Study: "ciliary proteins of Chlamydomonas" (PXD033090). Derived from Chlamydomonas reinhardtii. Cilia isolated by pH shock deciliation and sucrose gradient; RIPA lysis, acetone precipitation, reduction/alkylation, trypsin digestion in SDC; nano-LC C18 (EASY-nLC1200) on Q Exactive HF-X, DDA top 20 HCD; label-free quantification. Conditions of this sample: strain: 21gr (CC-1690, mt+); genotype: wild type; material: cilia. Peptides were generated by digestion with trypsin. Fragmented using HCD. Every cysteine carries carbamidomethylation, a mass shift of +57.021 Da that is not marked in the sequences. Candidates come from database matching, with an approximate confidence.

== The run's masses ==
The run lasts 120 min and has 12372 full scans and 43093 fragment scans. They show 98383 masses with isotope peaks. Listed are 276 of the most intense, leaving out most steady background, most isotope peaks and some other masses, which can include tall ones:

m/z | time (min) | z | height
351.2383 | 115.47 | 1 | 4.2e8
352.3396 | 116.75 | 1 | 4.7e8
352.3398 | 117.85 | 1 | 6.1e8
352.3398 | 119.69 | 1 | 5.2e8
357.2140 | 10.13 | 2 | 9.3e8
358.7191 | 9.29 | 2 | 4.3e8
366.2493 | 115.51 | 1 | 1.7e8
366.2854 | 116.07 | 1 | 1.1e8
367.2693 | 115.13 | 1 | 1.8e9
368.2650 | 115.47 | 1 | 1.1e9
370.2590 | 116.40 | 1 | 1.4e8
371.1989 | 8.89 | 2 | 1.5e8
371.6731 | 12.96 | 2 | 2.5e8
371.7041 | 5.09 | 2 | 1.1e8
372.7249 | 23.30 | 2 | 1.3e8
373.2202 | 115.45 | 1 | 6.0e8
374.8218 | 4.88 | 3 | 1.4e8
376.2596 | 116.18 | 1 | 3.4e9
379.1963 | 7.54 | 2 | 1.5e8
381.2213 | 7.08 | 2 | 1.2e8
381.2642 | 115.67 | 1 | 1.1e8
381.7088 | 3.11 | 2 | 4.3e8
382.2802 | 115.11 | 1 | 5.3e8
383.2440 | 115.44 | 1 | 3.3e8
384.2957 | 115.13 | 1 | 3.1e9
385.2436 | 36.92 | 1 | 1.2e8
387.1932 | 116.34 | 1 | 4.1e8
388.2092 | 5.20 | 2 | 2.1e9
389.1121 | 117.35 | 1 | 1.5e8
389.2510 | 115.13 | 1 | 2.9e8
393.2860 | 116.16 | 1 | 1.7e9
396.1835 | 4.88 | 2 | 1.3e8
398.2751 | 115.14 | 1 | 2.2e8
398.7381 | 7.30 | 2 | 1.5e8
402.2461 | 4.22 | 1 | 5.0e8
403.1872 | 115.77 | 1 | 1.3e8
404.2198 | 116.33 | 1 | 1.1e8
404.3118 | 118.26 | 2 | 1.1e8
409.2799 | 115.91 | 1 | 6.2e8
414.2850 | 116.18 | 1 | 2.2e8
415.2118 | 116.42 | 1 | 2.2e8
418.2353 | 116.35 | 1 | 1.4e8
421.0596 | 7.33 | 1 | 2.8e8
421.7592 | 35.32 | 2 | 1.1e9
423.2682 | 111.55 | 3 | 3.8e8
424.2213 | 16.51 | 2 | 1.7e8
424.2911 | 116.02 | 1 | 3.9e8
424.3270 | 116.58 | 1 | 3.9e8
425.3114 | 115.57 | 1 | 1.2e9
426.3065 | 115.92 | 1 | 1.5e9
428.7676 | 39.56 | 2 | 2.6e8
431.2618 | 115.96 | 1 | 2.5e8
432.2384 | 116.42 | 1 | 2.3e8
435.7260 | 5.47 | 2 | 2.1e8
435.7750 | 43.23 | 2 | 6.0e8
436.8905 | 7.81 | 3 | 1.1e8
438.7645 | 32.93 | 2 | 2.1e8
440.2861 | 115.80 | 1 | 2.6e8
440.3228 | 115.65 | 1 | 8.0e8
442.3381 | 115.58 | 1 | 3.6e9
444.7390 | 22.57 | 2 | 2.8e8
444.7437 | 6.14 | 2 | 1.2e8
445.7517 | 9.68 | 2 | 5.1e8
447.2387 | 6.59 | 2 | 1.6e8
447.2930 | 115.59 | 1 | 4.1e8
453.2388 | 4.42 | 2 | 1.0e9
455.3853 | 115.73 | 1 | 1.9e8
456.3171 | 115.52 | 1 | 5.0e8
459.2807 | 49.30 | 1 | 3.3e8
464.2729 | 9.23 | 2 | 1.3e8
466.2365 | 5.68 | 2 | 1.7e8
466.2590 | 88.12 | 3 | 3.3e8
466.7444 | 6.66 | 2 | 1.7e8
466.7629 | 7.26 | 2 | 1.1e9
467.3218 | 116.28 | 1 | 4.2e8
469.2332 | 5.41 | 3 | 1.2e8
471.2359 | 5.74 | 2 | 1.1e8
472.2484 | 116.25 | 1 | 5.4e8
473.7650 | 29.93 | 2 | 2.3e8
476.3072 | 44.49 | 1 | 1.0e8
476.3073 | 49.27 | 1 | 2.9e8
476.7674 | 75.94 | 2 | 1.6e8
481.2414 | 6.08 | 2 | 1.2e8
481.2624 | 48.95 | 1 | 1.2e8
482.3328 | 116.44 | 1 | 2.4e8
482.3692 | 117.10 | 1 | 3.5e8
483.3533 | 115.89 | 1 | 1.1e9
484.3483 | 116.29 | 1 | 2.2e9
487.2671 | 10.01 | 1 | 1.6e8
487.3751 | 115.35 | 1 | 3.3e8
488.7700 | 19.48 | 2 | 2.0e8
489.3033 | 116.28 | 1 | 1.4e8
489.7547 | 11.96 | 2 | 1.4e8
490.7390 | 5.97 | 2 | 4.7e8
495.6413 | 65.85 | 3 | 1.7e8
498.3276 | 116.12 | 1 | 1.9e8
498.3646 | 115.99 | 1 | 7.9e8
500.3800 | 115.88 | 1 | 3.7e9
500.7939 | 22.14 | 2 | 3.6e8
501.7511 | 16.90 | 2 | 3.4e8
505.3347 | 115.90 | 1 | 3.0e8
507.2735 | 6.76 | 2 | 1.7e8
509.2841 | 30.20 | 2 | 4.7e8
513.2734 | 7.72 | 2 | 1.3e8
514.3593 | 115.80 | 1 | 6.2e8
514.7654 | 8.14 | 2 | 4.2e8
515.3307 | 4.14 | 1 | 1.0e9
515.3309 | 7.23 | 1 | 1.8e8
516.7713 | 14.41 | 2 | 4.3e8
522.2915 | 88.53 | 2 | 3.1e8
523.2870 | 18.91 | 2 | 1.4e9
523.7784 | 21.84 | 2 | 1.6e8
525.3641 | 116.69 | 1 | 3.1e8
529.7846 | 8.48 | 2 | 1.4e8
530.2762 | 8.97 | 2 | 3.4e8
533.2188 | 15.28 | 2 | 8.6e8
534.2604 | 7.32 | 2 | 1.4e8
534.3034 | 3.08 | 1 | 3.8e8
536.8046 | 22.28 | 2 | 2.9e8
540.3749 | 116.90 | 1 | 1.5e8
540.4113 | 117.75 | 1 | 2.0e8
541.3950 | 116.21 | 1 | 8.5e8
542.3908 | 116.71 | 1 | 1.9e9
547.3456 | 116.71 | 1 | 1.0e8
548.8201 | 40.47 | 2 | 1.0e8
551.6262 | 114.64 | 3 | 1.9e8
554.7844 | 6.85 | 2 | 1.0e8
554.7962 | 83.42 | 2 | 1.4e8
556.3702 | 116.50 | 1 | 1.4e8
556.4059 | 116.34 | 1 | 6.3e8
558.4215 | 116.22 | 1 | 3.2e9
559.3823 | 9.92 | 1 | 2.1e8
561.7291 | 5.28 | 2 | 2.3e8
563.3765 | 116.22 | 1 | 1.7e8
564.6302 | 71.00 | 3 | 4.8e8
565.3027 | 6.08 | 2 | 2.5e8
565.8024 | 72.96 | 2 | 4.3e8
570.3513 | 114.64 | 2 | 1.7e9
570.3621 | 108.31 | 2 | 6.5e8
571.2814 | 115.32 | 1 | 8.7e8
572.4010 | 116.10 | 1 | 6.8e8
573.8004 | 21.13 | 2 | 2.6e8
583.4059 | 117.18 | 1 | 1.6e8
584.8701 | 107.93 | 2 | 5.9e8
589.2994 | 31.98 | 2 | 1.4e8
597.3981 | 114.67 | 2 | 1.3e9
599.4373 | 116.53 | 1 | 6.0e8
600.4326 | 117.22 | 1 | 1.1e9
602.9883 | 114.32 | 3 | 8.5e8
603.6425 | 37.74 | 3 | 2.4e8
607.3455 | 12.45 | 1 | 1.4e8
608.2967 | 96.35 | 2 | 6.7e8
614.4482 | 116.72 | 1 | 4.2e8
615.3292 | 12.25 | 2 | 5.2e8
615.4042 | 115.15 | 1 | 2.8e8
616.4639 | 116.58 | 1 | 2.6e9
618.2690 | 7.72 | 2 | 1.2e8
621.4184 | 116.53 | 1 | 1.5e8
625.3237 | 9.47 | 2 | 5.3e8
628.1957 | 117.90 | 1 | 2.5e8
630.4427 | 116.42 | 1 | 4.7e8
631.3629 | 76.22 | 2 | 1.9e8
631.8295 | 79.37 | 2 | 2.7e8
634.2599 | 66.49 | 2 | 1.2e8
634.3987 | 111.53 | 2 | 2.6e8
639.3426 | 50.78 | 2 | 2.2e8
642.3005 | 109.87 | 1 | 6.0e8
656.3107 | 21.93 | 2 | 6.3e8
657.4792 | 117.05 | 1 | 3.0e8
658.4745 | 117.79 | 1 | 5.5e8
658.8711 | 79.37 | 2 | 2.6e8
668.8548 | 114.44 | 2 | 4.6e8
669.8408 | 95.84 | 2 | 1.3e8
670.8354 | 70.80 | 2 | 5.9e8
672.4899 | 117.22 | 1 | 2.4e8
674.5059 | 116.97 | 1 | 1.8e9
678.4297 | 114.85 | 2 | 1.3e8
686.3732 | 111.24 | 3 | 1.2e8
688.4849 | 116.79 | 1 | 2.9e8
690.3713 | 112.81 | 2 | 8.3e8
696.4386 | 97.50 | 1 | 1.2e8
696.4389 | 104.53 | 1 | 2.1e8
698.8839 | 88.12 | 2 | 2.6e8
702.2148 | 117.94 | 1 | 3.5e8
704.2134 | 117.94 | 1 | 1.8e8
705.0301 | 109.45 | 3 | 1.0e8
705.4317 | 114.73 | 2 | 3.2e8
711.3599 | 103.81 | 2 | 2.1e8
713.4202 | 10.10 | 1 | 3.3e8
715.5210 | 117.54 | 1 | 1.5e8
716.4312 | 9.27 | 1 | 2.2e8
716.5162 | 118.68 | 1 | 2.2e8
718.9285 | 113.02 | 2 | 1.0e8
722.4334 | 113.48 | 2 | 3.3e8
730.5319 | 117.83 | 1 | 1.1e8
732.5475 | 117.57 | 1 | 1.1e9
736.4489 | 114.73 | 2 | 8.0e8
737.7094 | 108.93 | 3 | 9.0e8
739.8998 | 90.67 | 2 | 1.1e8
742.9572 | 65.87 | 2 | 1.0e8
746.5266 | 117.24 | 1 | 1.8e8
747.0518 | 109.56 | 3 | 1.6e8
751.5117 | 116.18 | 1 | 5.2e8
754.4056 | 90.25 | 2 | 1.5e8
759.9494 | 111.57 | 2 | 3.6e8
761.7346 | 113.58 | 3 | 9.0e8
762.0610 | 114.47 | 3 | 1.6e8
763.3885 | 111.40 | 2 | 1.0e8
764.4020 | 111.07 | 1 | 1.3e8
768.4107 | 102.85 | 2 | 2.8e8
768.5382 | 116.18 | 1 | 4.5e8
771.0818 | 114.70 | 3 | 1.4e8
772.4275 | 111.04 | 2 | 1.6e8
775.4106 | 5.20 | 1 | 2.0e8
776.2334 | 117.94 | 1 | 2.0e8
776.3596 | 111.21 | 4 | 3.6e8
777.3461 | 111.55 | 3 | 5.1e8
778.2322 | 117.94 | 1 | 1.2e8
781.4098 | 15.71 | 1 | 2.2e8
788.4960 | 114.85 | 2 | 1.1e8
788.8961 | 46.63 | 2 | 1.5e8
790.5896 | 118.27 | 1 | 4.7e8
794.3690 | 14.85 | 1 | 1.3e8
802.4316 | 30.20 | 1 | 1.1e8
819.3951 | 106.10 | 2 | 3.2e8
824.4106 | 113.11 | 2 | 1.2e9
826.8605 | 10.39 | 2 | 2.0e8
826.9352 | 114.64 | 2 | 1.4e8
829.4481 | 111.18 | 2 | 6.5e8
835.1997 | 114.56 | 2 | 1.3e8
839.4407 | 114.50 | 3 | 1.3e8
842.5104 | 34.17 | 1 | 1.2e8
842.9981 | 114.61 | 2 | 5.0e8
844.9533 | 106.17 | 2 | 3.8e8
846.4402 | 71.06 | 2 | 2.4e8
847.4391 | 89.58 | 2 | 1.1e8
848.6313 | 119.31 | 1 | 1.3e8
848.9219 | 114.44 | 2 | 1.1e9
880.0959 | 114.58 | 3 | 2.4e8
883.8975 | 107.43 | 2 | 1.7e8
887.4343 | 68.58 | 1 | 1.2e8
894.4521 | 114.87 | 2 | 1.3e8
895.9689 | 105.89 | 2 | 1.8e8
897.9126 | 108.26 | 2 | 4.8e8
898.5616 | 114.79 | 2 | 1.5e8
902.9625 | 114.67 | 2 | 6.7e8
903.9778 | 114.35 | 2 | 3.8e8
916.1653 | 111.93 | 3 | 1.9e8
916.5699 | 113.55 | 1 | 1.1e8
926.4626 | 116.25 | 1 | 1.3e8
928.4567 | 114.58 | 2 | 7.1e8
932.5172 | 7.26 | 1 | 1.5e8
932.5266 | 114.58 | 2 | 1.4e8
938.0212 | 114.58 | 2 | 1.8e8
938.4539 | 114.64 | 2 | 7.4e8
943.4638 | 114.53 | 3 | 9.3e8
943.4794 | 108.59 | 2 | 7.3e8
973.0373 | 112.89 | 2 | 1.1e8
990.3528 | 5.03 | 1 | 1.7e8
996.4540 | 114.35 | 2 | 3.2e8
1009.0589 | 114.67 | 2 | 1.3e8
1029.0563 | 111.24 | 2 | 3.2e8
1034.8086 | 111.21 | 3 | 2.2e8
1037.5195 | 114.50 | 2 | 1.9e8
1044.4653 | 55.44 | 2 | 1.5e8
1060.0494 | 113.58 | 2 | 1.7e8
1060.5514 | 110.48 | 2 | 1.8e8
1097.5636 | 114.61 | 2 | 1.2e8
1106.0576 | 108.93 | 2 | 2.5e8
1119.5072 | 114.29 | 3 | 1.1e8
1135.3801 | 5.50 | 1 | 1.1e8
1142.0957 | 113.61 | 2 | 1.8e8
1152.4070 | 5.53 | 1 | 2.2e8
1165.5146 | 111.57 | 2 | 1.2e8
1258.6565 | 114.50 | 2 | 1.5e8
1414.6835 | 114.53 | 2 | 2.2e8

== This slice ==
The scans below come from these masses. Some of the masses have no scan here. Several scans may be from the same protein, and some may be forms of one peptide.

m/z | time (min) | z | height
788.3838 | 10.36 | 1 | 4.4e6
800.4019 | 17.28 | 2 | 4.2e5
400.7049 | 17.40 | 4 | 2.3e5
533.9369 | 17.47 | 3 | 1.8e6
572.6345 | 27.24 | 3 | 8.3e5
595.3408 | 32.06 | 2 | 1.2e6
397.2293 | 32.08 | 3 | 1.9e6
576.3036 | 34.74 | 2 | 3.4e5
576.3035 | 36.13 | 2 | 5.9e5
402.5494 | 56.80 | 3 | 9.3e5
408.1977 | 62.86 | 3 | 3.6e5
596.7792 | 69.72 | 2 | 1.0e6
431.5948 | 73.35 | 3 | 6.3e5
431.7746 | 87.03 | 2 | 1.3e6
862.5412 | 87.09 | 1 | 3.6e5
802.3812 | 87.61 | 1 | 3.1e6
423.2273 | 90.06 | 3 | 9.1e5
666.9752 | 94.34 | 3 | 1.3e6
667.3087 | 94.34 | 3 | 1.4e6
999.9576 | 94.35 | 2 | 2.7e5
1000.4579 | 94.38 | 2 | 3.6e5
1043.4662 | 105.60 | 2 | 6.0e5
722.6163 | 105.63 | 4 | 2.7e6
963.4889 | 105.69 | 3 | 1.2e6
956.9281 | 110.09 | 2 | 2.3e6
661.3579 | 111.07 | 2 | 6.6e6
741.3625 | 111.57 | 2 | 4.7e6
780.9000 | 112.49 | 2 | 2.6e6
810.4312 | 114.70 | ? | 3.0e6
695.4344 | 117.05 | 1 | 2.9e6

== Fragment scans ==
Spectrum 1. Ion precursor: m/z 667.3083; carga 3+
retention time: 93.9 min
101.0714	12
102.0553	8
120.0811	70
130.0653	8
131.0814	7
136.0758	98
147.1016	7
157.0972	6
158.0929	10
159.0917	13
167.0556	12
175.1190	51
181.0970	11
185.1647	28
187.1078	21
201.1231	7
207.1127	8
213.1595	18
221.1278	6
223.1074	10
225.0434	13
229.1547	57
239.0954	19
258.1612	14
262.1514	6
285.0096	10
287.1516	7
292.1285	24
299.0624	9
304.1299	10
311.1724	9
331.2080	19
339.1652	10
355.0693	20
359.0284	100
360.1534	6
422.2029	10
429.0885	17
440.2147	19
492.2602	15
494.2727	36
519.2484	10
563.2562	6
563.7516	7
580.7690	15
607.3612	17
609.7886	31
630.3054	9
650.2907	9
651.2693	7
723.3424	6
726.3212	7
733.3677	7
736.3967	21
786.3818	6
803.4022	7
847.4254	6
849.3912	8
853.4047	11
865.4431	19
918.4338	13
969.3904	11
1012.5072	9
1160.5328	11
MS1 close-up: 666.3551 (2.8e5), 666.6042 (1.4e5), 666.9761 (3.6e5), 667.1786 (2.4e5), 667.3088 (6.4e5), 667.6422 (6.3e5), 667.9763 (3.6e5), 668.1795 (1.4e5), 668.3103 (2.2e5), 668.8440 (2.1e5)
Assignments: 175.1190 y1 +R, 331.2080 y3 +GV, 494.2727 y4 +Y, 607.3612 y5 +I, 736.3967 y6 +E, 865.4431 y7 +E, 1012.5072 y8 +F, 213.1595 b2 +VI, 726.3212 b6, 158.0929 y1-17, 847.4254 y7-18, 969.3904 b8-18, 185.1647 a2, 519.2484 internal FEEI, 102.0553 imm(E), 120.0811 imm(F), 136.0758 imm(Y)
Rank 1: VICHDTCTFEEIYGVR selected as M+1
Probability: 0.99
Competing matches: -

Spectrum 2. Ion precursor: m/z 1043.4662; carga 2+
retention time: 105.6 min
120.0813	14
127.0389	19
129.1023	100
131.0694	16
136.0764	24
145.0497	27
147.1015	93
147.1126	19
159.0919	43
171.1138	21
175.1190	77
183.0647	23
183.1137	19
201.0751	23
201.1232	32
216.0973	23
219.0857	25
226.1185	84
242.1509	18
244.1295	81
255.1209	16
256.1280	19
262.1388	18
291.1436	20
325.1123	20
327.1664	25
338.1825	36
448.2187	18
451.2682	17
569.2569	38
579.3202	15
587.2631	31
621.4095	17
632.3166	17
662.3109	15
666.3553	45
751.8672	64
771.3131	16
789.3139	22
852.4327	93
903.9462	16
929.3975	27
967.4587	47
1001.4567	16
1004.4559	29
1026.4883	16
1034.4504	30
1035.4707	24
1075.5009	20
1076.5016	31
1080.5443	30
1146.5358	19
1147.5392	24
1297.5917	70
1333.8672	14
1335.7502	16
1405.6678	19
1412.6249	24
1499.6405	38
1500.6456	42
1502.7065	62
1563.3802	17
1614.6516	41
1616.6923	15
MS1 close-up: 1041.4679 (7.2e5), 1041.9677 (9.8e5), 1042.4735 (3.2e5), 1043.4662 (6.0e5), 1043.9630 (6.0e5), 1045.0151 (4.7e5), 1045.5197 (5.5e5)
Assignments: 175.1190 y1 +R, 338.1825 y2 +Y, 451.2682 y3 +L, 579.3202 y4 +Q, 666.3553 y5 +S, 852.4327 y6 +W, 967.4587 y7 +D, 1080.5443 y8 +L, 1297.5917 y10 +GC, 1412.6249 y11 +D, 1499.6405 y12 +S, 929.3975 y15^2+ +DKD, 587.2631 b5, 789.3139 b7 +SD, 569.2569 b5-18, 771.3131 b7-18, 201.1232 a2, 1034.4504 precursor-18^2+, 136.0764 imm(Y), 159.0919 imm(W), 1500.6456 y12 M+1
Rank 1: EVDKDSDGCLDWSQLYR
Probability: 0.99
Competing matches: -

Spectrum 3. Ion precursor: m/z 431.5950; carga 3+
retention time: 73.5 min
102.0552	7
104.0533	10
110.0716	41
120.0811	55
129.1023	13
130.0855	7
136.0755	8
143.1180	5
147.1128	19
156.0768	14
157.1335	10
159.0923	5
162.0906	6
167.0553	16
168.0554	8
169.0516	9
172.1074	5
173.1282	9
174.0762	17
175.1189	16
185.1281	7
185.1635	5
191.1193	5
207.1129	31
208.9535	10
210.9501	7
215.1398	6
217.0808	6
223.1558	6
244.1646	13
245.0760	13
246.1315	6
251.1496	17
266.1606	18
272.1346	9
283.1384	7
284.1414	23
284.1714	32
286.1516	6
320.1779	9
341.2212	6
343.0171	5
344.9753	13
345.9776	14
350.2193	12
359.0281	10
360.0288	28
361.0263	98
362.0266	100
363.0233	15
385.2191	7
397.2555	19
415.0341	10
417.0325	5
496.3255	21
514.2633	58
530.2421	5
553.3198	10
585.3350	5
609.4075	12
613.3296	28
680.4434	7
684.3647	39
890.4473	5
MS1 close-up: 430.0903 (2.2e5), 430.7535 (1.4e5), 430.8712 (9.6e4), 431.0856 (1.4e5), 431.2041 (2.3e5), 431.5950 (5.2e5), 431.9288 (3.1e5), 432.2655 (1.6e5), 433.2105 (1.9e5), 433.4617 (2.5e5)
Assignments: 147.1128 y1 +K, 284.1714 y2 +H, 397.2555 y3 +L, 496.3255 y4 +V, 609.4075 y5 +L, 680.4434 y6 +A, 272.1346 b2 +DR, 385.2191 b3 +L, 514.2633 b4 +E, 613.3296 b5 +V, 684.3647 b6 +A, 129.1023 y1-18, 130.0855 y1-17, 266.1606 y2-18, 585.3350 a5, 350.2193 internal VLH, 102.0552 imm(E), 110.0716 imm(H)
Rank 1: DRLEVALVLHK
Probability: 0.99
Competing matches: -

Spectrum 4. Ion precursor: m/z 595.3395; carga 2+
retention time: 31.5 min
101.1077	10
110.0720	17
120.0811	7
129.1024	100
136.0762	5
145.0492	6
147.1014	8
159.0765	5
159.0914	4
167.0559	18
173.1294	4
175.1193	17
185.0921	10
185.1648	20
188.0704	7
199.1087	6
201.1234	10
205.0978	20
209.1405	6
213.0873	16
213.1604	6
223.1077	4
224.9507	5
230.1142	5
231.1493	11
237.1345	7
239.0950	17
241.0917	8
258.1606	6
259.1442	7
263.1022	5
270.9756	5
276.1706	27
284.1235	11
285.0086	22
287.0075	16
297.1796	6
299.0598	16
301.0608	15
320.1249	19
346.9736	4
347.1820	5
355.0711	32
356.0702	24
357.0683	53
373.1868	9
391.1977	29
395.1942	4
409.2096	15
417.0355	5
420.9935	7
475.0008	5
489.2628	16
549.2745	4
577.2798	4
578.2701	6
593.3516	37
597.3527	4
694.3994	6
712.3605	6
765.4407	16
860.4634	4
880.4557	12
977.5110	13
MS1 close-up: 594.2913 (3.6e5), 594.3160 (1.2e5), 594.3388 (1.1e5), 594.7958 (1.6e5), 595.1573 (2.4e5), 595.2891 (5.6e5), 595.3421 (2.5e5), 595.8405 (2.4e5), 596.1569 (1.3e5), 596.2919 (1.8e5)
Assignments: 175.1193 y1 +R, 593.3516 y5, 297.1796 y5^2+, 694.3994 y6 +T, 765.4407 y7 +A, 880.4557 y8 +D, 977.5110 y9 +P, 489.2628 y9^2+, 213.1604 b2 +LV, 185.1648 a2, 110.0720 imm(H)
Rank 1: LVPDATPAHIR
Probability: 0.99
Competing matches: -

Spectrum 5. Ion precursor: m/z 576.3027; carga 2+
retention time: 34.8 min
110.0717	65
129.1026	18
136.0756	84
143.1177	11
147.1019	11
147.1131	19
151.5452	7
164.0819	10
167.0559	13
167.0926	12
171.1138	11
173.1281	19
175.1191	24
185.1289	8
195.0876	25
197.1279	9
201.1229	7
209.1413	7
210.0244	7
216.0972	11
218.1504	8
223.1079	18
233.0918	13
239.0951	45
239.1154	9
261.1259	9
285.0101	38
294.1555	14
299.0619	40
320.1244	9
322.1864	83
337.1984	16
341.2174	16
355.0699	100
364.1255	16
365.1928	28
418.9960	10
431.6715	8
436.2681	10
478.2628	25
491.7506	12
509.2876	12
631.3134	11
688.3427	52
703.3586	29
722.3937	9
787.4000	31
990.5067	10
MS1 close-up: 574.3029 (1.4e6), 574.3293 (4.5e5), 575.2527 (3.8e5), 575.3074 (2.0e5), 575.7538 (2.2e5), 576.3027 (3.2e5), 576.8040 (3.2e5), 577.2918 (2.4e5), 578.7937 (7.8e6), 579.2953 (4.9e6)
Assignments: 175.1191 y1 +R, 322.1864 y2 +F, 631.3134 y5 +PPD, 688.3427 y6 +G, 787.4000 y7 +V, 171.1138 b2 +AV, 365.1928 b4 +GH, 143.1177 a2, 337.1984 a4, 294.1555 internal VGH, 110.0717 imm(H)
Rank 1: AVGHVGPPDFR
Probability: 0.99
Competing matches: -

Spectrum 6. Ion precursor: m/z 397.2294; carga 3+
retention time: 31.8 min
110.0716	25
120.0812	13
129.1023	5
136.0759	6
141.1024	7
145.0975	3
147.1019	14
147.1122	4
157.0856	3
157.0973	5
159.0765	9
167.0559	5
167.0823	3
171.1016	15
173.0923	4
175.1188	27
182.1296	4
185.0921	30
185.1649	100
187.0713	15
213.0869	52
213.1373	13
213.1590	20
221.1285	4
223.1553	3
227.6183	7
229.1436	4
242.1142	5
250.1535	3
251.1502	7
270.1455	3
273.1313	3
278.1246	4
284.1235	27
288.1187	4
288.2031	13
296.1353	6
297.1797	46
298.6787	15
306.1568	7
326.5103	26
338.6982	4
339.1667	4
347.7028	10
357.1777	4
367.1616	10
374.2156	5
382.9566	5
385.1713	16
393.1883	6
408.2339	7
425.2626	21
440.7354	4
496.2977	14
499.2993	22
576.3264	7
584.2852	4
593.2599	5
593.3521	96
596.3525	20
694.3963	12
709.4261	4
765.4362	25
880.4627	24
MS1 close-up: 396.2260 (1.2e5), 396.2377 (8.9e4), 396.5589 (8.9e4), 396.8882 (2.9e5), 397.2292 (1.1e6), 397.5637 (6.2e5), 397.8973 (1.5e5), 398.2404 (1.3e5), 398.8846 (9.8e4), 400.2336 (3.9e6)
The same neutral mass as scan 4, in a different charge state and at about the same time. The peaks in common include scan 4's b2, y1, y5, y5^2+, y6, y7 and y8.
Assignments: 175.1188 y1 +R, 288.2031 y2 +I, 425.2626 y3 +H, 213.1373 y3^2+, 496.2977 y4 +A, 593.3521 y5 +P, 297.1797 y5^2+, 694.3963 y6 +T, 347.7028 y6^2+, 765.4362 y7 +A, 880.4627 y8 +D, 440.7354 y8^2+, 326.5103 y9^3+ +P, 213.1590 b2 +LV, 408.2339 y3-17, 576.3264 y5-17, 338.6982 y6-18^2+, 374.2156 y7-18^2+, 185.1649 a2, 145.0975 internal AT-28, 159.0765 internal DA-28, 173.0923 internal AT, 185.0921 internal PD-28, 187.0713 internal DA, 213.0869 internal PD, 223.1553 internal HI-28, 251.1502 internal HI, 270.1455 internal ATP, 284.1235 internal PDA, 288.1187 internal DAT, 306.1568 internal PAH, 385.1713 internal PDAT, 110.0716 imm(H)
Rank 1: LVPDATPAHIR
Probability: 0.99
Competing matches: -

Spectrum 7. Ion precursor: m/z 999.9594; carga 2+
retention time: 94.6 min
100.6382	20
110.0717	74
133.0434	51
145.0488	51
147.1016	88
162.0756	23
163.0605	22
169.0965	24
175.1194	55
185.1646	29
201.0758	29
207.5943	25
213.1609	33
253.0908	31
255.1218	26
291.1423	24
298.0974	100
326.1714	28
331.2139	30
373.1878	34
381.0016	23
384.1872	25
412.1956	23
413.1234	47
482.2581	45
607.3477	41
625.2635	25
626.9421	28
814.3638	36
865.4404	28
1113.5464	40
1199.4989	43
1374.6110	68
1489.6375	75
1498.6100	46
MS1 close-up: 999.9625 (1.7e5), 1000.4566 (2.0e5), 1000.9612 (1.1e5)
Assignments: 175.1194 y1 +R, 331.2139 y3 +GV, 607.3477 y5 +IY, 865.4404 y7 +EE, 1113.5464 y9 +TF, 1374.6110 y11 +TC, 1489.6375 y12 +D, 213.1609 b2 +VI, 373.1878 b3 +C, 625.2635 b5 +HD, 185.1646 a2, 413.1234 internal CHD, 110.0717 imm(H), 133.0434 imm(C(cam))
Rank 1: VICHDTCTFEEIYGVR
Probability: 0.99
Competing matches: -

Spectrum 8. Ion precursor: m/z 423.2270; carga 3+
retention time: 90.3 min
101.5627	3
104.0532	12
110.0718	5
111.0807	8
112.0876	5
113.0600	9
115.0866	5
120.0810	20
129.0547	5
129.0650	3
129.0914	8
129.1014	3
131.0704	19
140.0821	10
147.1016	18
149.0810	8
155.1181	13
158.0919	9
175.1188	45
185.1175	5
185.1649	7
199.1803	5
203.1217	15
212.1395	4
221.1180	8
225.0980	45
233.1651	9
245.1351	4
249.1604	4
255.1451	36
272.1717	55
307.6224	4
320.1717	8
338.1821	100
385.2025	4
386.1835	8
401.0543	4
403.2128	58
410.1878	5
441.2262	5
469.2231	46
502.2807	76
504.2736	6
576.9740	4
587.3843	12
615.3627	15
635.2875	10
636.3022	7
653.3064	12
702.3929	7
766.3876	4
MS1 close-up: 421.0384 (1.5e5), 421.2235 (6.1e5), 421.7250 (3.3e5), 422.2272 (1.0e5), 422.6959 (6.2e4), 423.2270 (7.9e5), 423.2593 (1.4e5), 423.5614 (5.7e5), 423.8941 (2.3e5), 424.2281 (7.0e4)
Assignments: 175.1188 y1 +R, 272.1717 y2 +P, 403.2128 y3 +M, 502.2807 y4 +V, 615.3627 y5 +L, 702.3929 y6 +S, 225.0980 b2 +SH, 338.1821 b3 +L, 469.2231 b4 +M, 653.3064 b6 +PS, 766.3876 b7 +L, 158.0919 y1-17, 255.1451 y2-17, 385.2025 y3-18, 386.1835 y3-17, 320.1717 b3-18, 441.2262 a4, 104.0532 imm(M), 110.0718 imm(H), 112.0876 imm(R-17)
Rank 1: SHLMPSLVMPR
Probability: 0.99
Competing matches: -

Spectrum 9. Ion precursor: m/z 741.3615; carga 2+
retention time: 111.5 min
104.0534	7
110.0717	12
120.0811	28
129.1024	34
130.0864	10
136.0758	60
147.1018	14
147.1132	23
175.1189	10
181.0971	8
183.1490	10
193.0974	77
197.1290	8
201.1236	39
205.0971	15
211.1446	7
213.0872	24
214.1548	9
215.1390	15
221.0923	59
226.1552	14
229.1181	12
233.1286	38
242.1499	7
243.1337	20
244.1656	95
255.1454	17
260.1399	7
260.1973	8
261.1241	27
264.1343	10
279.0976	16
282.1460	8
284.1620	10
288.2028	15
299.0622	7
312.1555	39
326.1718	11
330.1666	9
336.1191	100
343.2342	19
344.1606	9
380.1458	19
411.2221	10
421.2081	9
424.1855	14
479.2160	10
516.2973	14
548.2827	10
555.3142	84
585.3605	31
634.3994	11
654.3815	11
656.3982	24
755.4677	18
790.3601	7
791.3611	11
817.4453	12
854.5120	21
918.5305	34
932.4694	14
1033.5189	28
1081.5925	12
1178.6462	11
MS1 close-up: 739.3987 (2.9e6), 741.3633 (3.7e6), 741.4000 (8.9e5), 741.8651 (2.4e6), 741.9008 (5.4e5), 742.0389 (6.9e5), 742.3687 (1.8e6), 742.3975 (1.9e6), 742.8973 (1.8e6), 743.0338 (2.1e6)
Assignments: 147.1132 y1 +K, 244.1656 y2 +P, 343.2342 y3 +V, 555.3142 y5 +PD, 654.3815 y6 +V, 817.4453 y7 +Y, 932.4694 y8 +D, 1033.5189 y9 +T, 221.0923 b2 +GY, 336.1191 b3 +D, 129.1024 y1-18, 130.0864 y1-17, 226.1552 y2-18, 193.0974 a2, 197.1290 internal VP, 201.1236 internal DI-28, 213.0872 internal PD, 215.1390 internal IT, 229.1181 internal DI, 279.0976 internal YD, 312.1555 internal VPD, 330.1666 internal DIT, 380.1458 internal TDY, 411.2221 internal VPDV, 479.2160 internal TDYV, 136.0758 imm(Y)
Rank 1: GYDITDYVPDVPK
Probability: 0.99
Competing matches: -

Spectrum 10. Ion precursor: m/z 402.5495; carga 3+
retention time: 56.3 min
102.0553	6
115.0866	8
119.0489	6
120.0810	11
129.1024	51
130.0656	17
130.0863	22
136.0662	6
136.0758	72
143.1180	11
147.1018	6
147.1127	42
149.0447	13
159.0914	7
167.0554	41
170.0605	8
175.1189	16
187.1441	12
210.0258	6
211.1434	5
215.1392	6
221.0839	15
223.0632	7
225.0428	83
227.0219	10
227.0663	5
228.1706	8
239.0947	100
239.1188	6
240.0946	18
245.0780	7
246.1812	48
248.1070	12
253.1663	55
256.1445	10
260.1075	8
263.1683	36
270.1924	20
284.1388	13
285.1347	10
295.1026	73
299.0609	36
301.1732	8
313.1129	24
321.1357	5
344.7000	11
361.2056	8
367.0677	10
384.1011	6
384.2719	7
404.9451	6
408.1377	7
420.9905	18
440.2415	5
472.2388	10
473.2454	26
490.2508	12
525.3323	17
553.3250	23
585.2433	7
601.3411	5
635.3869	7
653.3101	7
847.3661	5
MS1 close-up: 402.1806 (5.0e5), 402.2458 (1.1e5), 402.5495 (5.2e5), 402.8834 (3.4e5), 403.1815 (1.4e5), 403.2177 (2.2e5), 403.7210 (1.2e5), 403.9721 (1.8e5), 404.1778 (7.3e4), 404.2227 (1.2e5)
Assignments: 147.1127 y1 +K, 246.1812 y2 +V, 361.2056 y3 +D, 490.2508 y4 +E, 653.3101 y5 +Y, 270.1924 b2 +LR, 553.3250 b4 +PW, 129.1024 y1-18, 130.0863 y1-17, 228.1706 y2-18, 472.2388 y4-18, 253.1663 b2-17, 175.1189 b3-18^2+, 525.3323 a4, 408.1377 internal YED, 440.2415 internal RPW, 102.0553 imm(E), 136.0758 imm(Y), 159.0914 imm(W)
Rank 1: LRPWYEDVK
Probability: 0.99
Competing matches: -

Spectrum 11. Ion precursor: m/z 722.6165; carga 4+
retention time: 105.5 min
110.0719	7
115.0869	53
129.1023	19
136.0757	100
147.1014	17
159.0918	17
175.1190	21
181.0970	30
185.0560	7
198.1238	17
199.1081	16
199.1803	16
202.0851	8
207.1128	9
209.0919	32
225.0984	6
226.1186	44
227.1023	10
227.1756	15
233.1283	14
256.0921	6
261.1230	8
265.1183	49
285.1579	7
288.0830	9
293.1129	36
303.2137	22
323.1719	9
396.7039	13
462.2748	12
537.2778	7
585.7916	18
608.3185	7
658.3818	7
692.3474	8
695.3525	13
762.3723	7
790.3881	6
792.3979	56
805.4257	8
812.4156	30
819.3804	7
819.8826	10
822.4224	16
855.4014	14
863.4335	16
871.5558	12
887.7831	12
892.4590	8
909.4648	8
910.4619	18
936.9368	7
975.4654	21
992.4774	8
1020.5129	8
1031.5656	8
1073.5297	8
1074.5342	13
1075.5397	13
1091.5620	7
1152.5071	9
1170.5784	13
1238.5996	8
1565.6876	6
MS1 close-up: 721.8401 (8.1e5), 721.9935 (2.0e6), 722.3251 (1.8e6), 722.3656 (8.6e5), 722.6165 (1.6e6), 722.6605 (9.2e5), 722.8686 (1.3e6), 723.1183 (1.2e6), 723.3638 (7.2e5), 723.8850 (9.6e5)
Assignments: 175.1190 y1 +R, 537.2778 y4 +YAQ, 608.3185 y5 +A, 695.3525 y6 +S, 792.3979 y7 +P, 396.7039 y7^2+, 863.4335 y8 +A, 992.4774 y9 +E, 1152.5071 y10 +C, 812.4156 y21^3+, 227.1023 b2 +EP, 975.4654 y9-17, 209.0919 b2-18, 199.1081 a2, 323.1719 internal PPQ, 136.0757 imm(Y), 159.0918 imm(W)
Rank 1: EPPQPPRPPVVKPEWCEAPSAYAQR selected as M+1
Probability: 0.90
Competing matches: -

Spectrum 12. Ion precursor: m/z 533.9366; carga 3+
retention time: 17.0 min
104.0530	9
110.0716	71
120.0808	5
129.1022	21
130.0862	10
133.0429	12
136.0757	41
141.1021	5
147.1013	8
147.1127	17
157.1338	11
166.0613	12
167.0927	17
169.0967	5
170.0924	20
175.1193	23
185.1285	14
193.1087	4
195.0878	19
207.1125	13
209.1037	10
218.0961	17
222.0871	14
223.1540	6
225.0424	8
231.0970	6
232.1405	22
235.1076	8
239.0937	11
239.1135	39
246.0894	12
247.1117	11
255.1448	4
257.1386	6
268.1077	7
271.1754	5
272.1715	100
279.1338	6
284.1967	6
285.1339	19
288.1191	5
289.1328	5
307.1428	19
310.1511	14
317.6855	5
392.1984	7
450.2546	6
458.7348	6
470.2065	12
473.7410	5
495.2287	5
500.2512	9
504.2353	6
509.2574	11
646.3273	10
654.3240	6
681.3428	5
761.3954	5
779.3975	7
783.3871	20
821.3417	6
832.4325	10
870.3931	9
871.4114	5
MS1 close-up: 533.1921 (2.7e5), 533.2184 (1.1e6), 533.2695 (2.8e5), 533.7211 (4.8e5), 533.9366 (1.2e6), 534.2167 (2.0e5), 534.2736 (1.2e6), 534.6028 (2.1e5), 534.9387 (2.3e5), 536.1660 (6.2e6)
Assignments: 147.1127 y1 +K, 307.1428 y2 +C, 470.2065 y3 +Y, 654.3240 y5 +AI, 870.3931 y7 +SE, 504.2353 y8^2+ +H, 681.3428 y12^2+, 239.1135 b2 +TH, 310.1511 b3 +A, 473.7410 b9^2+, 509.2574 b10^2+ +A, 129.1022 y1-18, 130.0862 y1-17, 289.1328 y2-18, 495.2287 y8-18^2+, 500.2512 b10-18^2+, 284.1967 internal AIV, 288.1191 internal SEA, 110.0716 imm(H), 133.0429 imm(C(cam)), 136.0757 imm(Y)
Rank 1: THAIVAHSEAIYCK
Probability: 0.99
Competing matches: -

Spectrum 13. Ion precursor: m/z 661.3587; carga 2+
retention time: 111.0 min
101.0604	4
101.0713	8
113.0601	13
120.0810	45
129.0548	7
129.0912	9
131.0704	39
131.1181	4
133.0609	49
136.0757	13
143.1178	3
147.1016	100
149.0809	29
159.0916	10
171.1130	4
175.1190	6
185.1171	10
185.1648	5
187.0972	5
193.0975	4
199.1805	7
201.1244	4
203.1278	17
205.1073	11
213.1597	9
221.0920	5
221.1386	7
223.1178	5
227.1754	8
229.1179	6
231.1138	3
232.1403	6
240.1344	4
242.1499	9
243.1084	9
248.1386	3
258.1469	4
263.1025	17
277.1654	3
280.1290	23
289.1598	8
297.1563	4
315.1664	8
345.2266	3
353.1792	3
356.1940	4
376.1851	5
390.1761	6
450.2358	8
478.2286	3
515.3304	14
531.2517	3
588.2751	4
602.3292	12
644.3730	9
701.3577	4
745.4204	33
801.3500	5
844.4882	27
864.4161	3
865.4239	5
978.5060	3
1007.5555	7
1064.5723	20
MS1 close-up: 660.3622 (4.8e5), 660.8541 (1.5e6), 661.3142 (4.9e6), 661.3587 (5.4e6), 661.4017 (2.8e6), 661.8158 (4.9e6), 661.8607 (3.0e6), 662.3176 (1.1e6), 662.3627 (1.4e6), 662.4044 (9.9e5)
Assignments: 175.1190 y1 +R, 232.1403 y2 +G, 345.2266 y3 +L, 515.3304 y5 +GL, 644.3730 y6 +E, 745.4204 y7 +T, 844.4882 y8 +V, 1007.5555 y9 +Y, 1064.5723 y10 +G, 258.1469 b3 +SGL, 315.1664 b4 +G, 478.2286 b5 +Y, 864.4161 b9, 240.1344 b3-18, 297.1563 b4-18, 450.2358 a5, 136.0757 imm(Y)
Rank 1: SGLGYVTEGLLGR
Probability: 0.99
Competing matches: -

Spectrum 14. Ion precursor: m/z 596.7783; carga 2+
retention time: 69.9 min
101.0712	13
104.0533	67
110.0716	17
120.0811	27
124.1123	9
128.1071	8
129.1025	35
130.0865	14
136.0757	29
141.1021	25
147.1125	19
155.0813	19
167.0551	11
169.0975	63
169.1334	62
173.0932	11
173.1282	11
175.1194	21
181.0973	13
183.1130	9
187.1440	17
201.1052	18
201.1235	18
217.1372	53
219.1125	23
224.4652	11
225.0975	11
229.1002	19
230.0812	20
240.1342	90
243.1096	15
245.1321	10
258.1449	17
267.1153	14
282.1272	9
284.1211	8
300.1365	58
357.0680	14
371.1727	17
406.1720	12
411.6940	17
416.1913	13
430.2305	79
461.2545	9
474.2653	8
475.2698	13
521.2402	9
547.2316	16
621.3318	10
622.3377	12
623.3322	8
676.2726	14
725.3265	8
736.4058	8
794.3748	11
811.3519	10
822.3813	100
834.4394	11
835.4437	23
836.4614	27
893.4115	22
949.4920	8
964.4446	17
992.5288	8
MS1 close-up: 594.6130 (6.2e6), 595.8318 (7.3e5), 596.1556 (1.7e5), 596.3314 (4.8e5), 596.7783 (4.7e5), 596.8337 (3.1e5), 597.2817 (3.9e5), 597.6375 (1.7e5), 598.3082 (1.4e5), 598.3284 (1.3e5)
Assignments: 147.1125 y1 +K, 521.2402 y4 +NME, 725.3265 y6 +GF, 822.3813 y7 +P, 411.6940 y7^2+, 893.4115 y8 +A, 964.4446 y9 +A, 229.1002 b2 +MP, 300.1365 b3 +A, 371.1727 b4 +A, 129.1025 y1-18, 130.0865 y1-17, 258.1449 y2-18, 282.1272 b3-18, 201.1052 a2, 240.1342 internal PAA, 416.1913 internal PGFN, 547.2316 internal PGFNM, 676.2726 internal PGFNME, 104.0533 imm(M), 120.0811 imm(F)
Rank 1: MPAAPGFNMEK
Probability: 0.99
Competing matches: -

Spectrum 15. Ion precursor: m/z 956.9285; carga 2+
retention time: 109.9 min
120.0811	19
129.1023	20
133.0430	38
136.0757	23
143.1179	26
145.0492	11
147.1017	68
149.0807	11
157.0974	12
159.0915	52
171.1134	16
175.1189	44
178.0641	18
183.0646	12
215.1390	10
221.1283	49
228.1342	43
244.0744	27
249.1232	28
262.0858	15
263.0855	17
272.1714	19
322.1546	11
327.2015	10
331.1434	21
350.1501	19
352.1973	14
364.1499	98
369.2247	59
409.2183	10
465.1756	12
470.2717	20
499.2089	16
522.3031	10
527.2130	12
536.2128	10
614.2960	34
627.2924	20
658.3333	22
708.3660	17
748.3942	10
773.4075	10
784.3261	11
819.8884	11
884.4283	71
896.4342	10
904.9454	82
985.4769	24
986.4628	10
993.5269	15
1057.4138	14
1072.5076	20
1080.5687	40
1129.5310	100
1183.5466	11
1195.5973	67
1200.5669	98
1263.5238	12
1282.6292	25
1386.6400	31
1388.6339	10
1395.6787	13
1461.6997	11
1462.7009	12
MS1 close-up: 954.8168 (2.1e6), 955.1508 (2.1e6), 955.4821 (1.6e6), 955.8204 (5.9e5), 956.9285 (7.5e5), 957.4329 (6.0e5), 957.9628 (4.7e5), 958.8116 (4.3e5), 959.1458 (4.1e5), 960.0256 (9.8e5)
Assignments: 175.1189 y1 +R, 272.1714 y2 +P, 369.2247 y3 +P, 470.2717 y4 +T, 658.3333 y6 +GM, 884.4283 y8 +PE, 985.4769 y9 +T, 1072.5076 y10 +S, 1129.5310 y11 +G, 1200.5669 y12 +A, 1386.6400 y13 +W, 249.1232 b2 +TF, 364.1499 b3 +D, 527.2130 b4 +Y, 784.3261 b6 +WA, 352.1973 y3-17, 1183.5466 y12-17, 221.1283 a2, 322.1546 internal YW-28, 350.1501 internal YW, 465.1756 internal DYW, 536.2128 internal DYWA, 120.0811 imm(F), 136.0757 imm(Y), 159.0915 imm(W)
Rank 1: TFDYWAGSTPEGMTPPR
Probability: 0.99
Competing matches: -

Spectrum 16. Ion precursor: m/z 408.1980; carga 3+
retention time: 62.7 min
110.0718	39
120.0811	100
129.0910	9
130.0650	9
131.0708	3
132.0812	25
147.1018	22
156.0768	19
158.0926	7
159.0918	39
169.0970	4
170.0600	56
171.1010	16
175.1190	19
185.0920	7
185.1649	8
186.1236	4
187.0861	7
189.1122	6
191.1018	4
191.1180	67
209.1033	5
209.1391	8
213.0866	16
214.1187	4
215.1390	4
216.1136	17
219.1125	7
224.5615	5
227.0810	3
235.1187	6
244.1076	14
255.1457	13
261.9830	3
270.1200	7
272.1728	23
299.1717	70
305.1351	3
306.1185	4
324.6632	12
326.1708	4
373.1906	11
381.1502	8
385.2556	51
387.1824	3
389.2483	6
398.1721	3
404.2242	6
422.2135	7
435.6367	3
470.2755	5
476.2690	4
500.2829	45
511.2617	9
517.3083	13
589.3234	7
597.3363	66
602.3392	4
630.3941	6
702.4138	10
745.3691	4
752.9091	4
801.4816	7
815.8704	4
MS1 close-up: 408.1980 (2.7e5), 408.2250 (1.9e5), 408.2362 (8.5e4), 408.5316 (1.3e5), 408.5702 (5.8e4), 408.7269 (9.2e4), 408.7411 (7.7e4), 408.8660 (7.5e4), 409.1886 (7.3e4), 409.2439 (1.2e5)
Assignments: 156.0768 y1 +H, 270.1200 y3 +GG, 398.1721 y4 +Q, 511.2617 y5 +I, 324.6632 y6^2+ +H, 745.3691 y7 +P, 373.1906 y7^2+, 244.1076 b2 +WG, 381.1502 y4-17, 216.1136 a2, 299.1717 internal IQG, 110.0718 imm(H), 120.0811 imm(F), 159.0918 imm(W)
Rank 1: WGSFPHIQGGH
Probability: 0.95
Competing matches: -

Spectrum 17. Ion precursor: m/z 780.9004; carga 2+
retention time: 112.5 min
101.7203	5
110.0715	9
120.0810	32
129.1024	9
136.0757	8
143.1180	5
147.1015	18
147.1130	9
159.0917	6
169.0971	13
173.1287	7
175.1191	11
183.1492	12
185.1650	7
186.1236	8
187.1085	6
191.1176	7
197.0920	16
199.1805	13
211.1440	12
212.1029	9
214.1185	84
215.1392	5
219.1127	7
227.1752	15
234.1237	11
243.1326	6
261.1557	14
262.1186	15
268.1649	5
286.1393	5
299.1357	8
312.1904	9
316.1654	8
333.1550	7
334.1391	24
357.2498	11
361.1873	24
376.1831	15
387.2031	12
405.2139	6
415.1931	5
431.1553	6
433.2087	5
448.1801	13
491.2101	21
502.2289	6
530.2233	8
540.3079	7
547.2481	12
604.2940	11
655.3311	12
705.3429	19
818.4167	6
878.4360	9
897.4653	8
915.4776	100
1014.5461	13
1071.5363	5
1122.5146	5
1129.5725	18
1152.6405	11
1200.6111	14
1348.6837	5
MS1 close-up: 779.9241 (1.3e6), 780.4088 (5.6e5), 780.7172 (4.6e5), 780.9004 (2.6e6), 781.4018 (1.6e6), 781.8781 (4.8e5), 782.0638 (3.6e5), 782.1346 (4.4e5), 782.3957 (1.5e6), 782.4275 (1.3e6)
Assignments: 147.1130 y1 +K, 261.1557 y3 +GG, 376.1831 y4 +D, 491.2101 y5 +D, 604.2940 y6 +I, 705.3429 y7 +T, 915.4776 y9 +PL, 1014.5461 y10 +V, 1129.5725 y11 +D, 1200.6111 y12 +A, 214.1185 b2 +VN, 361.1873 b3 +F, 547.2481 b5 +AD, 129.1024 y1-18, 187.1085 y2-17, 897.4653 y9-18, 197.0920 b2-17, 415.1931 b4-17, 530.2233 b5-17, 186.1236 a2, 183.1492 internal PL-28, 191.1176 internal FA-28, 211.1440 internal PL, 215.1392 internal LT, 219.1127 internal FA, 234.1237 internal NF-28, 262.1186 internal NF, 286.1393 internal ADV, 312.1904 internal PLT, 333.1550 internal NFA, 334.1391 internal FAD, 433.2087 internal FADV, 448.1801 internal NFAD, 655.3311 internal PLTIDD, 120.0810 imm(F)
Rank 1: VNFADVPLTIDDGGK
Probability: 0.99
Competing matches: -

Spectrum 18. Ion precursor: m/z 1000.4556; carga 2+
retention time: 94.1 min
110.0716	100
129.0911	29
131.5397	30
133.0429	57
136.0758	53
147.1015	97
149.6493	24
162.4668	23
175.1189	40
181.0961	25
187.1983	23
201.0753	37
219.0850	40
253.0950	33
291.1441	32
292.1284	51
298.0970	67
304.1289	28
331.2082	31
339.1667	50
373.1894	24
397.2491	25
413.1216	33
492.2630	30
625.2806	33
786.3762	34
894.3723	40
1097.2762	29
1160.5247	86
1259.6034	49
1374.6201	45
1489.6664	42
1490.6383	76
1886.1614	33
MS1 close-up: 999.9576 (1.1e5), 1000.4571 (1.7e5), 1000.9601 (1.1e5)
Assignments: 175.1189 y1 +R, 331.2082 y3 +GV, 1374.6201 y11, 1489.6664 y12 +D, 373.1894 b3 +VIC, 625.2806 b5 +HD, 413.1216 internal CHD, 110.0716 imm(H), 133.0429 imm(C(cam)), 136.0758 imm(Y)
Rank 1: VICHDTCTFEEIYGVR selected as M+1
Probability: 0.85
Competing matches: something unlisted (0.15)

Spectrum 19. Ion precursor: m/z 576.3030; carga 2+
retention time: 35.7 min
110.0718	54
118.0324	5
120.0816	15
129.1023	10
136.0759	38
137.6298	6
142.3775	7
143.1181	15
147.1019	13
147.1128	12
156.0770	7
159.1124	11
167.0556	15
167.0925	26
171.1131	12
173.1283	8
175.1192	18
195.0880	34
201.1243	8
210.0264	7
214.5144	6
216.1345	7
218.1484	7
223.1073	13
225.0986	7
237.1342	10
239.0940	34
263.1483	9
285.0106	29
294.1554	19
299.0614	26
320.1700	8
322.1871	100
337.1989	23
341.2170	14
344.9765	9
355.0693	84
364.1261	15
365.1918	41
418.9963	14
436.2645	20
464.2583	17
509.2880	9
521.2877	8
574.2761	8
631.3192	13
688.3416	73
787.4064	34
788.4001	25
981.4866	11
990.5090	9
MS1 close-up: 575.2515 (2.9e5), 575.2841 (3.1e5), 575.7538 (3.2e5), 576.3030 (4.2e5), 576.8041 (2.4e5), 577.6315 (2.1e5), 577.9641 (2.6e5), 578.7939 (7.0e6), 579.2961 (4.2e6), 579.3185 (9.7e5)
Same precursor as scan 5. Recurring here: scan 5's b2, b4, y1, y2, y5, y6 and y7.
Assignments: 175.1192 y1 +R, 322.1871 y2 +F, 631.3192 y5 +PPD, 688.3416 y6 +G, 787.4064 y7 +V, 981.4866 y9 +GH, 171.1131 b2 +AV, 365.1918 b4 +GH, 464.2583 b5 +V, 521.2877 b6 +G, 143.1181 a2, 337.1989 a4, 436.2645 a5, 167.0925 internal GH-28, 195.0880 internal GH, 237.1342 internal HV, 294.1554 internal VGH, 110.0718 imm(H), 120.0816 imm(F)
Rank 1: AVGHVGPPDFR
Probability: 0.99
Competing matches: -

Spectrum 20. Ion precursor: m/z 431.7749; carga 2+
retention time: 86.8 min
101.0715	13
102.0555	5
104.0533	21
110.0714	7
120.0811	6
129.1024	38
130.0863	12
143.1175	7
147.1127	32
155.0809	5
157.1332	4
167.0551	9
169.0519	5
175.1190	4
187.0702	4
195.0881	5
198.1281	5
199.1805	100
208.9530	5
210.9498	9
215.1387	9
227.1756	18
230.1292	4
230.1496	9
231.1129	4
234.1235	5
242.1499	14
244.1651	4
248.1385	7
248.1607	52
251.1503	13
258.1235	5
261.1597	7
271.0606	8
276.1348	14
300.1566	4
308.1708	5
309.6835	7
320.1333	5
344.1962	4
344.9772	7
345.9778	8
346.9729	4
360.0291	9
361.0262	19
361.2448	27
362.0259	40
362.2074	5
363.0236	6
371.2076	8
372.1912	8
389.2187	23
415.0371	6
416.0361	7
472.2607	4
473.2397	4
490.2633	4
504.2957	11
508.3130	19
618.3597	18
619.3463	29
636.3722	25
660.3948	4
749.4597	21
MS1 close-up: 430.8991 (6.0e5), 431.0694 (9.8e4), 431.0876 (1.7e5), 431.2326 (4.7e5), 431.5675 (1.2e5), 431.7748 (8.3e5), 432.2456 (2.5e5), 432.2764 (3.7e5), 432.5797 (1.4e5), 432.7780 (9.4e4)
Assignments: 147.1127 y1 +K, 248.1607 y2 +T, 361.2448 y3 +L, 508.3130 y4 +F, 636.3722 y5 +Q, 749.4597 y6 +L, 227.1756 b2 +LL, 129.1024 y1-18, 130.0863 y1-17, 230.1496 y2-18, 618.3597 y5-18, 619.3463 y5-17, 309.6835 y5-18^2+, 199.1805 a2, 215.1387 internal LT, 242.1499 internal LQ, 248.1385 internal QF-28, 261.1597 internal FL, 276.1348 internal QF, 344.1962 internal FLT-18, 362.2074 internal FLT, 389.2187 internal LQF, 490.2633 internal QFLT, 101.0715 imm(Q), 120.0811 imm(F)
Rank 1: LLQFLTK
Probability: 0.99
Competing matches: -

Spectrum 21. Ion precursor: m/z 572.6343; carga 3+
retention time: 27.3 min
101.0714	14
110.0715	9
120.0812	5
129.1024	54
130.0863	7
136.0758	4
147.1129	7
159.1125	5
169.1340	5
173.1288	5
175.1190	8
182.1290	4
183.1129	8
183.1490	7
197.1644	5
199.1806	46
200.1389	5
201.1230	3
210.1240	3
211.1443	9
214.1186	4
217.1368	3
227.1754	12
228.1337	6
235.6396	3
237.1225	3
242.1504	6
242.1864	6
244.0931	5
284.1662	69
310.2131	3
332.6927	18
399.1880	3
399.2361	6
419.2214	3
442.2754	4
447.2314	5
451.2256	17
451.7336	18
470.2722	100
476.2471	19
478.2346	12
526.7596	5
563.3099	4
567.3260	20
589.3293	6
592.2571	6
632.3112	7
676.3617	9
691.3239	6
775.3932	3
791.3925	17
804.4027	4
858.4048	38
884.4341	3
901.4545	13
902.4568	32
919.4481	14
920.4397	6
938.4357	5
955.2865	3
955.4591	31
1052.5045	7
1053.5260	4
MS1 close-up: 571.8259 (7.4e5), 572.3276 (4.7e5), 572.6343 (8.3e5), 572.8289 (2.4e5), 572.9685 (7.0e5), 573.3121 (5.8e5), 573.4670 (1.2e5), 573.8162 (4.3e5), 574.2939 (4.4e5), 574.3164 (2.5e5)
Assignments: 175.1190 y1 +R, 447.2314 y5, 632.3112 y7 +NA, 858.4048 y9 +PE, 955.4591 y10 +P, 478.2346 y10^2+, 1052.5045 y11 +P, 526.7596 y11^2+, 399.2361 b3 +RIE, 470.2722 b4 +A, 235.6396 b4^2+, 567.3260 b5 +P, 284.1662 b5^2+, 332.6927 b6^2+ +P, 938.4357 y10-17, 442.2754 a4, 244.0931 internal EN
Rank 1: RIEAPPPPPENASGAGR
Probability: 0.99
Competing matches: -

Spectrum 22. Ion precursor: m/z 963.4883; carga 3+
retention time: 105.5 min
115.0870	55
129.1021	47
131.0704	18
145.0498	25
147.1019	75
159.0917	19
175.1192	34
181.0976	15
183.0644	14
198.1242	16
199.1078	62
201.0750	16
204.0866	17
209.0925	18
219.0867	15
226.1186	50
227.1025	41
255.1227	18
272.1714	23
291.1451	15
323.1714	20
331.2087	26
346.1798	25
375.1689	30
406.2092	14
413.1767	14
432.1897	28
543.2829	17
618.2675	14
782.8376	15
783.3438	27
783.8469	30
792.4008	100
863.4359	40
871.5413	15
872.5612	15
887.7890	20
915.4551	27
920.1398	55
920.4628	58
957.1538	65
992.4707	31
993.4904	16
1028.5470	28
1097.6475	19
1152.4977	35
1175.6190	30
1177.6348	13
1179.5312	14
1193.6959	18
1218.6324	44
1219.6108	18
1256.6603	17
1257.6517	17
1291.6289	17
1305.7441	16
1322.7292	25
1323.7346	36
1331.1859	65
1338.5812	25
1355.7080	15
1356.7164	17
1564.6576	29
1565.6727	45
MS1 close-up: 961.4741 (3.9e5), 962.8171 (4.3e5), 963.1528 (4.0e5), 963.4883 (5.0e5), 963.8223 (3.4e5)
Assignments: 175.1192 y1 +R, 792.4008 y7, 863.4359 y8 +A, 992.4707 y9 +E, 1152.4977 y10 +C, 1338.5812 y11 +W, 1564.6576 y13 +PE, 782.8376 y13^2+, 227.1025 b2 +EP, 1322.7292 b12, 209.0925 b2-18, 1177.6348 b11-17, 1305.7441 b12-17, 199.1078 a2, 957.1538 precursor-17^3+, 323.1714 internal PPQ, 413.1767 internal PEW, 159.0917 imm(W), 783.3438 y13^2+ M+1, 783.8469 y13^2+ M+2, 1323.7346 b12 M+1, 1565.6727 y13 M+1
Rank 1: EPPQPPRPPVVKPEWCEAPSAYAQR selected as M+2
Probability: 0.85
Competing matches: something unlisted (0.15)

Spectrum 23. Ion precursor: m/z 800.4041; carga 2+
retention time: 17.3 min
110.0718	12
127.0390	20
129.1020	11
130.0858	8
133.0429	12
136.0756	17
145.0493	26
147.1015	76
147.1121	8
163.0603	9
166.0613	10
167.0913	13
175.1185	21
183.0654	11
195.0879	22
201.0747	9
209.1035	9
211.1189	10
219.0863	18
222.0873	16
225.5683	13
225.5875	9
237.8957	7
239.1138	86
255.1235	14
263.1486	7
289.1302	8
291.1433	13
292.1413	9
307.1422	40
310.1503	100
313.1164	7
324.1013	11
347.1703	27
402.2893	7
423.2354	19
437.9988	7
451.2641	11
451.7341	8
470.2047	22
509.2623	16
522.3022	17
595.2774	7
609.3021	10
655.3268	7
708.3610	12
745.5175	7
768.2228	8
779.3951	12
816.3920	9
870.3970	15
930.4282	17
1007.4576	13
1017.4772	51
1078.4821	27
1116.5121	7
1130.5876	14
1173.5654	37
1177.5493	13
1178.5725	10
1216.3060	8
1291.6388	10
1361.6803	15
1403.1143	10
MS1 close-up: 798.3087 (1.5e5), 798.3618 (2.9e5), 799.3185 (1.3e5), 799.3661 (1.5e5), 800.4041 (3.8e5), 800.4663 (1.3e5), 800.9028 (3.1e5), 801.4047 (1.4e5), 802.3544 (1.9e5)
Same neutral mass as scan 12, at another charge and at about the same time. The peaks in common include scan 12's b2, b3, b10^2+, y1, y2, y3 and y7.
Assignments: 147.1121 y1 +K, 307.1422 y2 +C, 470.2047 y3 +Y, 870.3970 y7, 1007.4576 y8 +H, 1078.4821 y9 +A, 1177.5493 y10 +V, 1361.6803 y12 +AI, 239.1138 b2 +TH, 310.1503 b3 +A, 423.2354 b4 +I, 522.3022 b5 +V, 509.2623 b10^2+, 1130.5876 b11 +I, 129.1020 y1-18, 130.0858 y1-17, 289.1302 y2-18, 292.1413 b3-18, 211.1189 a2, 209.1035 internal HA, 324.1013 internal YC, 110.0718 imm(H), 133.0429 imm(C(cam)), 136.0756 imm(Y)
Rank 1: THAIVAHSEAIYCK
Probability: 0.99
Competing matches: -

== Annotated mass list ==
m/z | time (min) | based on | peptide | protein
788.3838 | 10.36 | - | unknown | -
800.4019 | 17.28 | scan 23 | THAIVAHSEAIYCK | EF-hand domain-containing protein (A0A2K3CSY2)
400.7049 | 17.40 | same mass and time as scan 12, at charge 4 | THAIVAHSEAIYCK | EF-hand domain-containing protein (A0A2K3CSY2)
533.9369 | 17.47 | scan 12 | THAIVAHSEAIYCK | EF-hand domain-containing protein (A0A2K3CSY2)
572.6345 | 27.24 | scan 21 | RIEAPPPPPENASGAGR | EF-hand domain-containing protein (A0A2K3CSY2)
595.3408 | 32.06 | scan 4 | LVPDATPAHIR | EF-hand domain-containing protein (A0A2K3CSY2)
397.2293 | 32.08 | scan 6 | LVPDATPAHIR | EF-hand domain-containing protein (A0A2K3CSY2)
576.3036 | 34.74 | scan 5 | AVGHVGPPDFR | EF-hand domain-containing protein (A0A2K3CSY2)
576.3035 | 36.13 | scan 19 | AVGHVGPPDFR | EF-hand domain-containing protein (A0A2K3CSY2)
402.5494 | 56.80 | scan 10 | LRPWYEDVK | EF-hand domain-containing protein (A0A2K3CSY2)
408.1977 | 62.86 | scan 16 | WGSFPHIQGGH | EF-hand domain-containing protein (A0A2K3CSY2)
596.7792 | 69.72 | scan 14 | MPAAPGFNMEK | EF-hand domain-containing protein (A0A2K3CSY2)
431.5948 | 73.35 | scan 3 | DRLEVALVLHK | EF-hand domain-containing protein (A0A2K3CSY2)
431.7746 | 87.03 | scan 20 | LLQFLTK | EF-hand domain-containing protein (A0A2K3CSY2)
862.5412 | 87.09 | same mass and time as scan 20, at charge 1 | LLQFLTK | EF-hand domain-containing protein (A0A2K3CSY2)
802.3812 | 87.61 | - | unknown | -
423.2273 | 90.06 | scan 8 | SHLMPSLVMPR | EF-hand domain-containing protein (A0A2K3CSY2)
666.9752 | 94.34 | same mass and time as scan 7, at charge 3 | VICHDTCTFEEIYGVR | EF-hand domain-containing protein (A0A2K3CSY2)
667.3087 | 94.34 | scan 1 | VICHDTCTFEEIYGVR selected as M+1 | EF-hand domain-containing protein (A0A2K3CSY2)
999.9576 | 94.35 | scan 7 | VICHDTCTFEEIYGVR | EF-hand domain-containing protein (A0A2K3CSY2)
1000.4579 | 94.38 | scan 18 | VICHDTCTFEEIYGVR selected as M+1 | EF-hand domain-containing protein (A0A2K3CSY2)
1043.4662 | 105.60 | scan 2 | EVDKDSDGCLDWSQLYR | EF-hand domain-containing protein (A0A2K3CSY2)
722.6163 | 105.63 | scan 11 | EPPQPPRPPVVKPEWCEAPSAYAQR selected as M+1 | EF-hand domain-containing protein (A0A2K3CSY2)
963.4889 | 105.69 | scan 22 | EPPQPPRPPVVKPEWCEAPSAYAQR selected as M+2 | EF-hand domain-containing protein (A0A2K3CSY2)
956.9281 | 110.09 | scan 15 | TFDYWAGSTPEGMTPPR | EF-hand domain-containing protein (A0A2K3CSY2)
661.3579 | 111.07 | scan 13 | SGLGYVTEGLLGR | EF-hand domain-containing protein (A0A2K3CSY2)
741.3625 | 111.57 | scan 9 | GYDITDYVPDVPK | EF-hand domain-containing protein (A0A2K3CSY2)
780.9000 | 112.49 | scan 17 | VNFADVPLTIDDGGK | EF-hand domain-containing protein (A0A2K3CSY2)
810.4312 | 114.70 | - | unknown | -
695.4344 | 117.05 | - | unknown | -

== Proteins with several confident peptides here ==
- Scans 1, 2, 3, 4, 5, 6, 7, 8, 9, 10, 11, 12, 13, 14, 15, 16, 17, 18, 19, 20, 21, 22 and 23: 17 peptides of EF-hand domain-containing protein (CHLRE_16g652400v5, A0A2K3CSY2). These scans cover residues 822-846, 952-964, 1025-1035, 1062-1077, 1084-1100, 1487-1497, 1589-1603, 1677-1694, 1799-1812, 1910-1926, 1942-1963, 1966-1976, 2122-2138, 2143-2153 and 2190-2200 of its 2863 residues.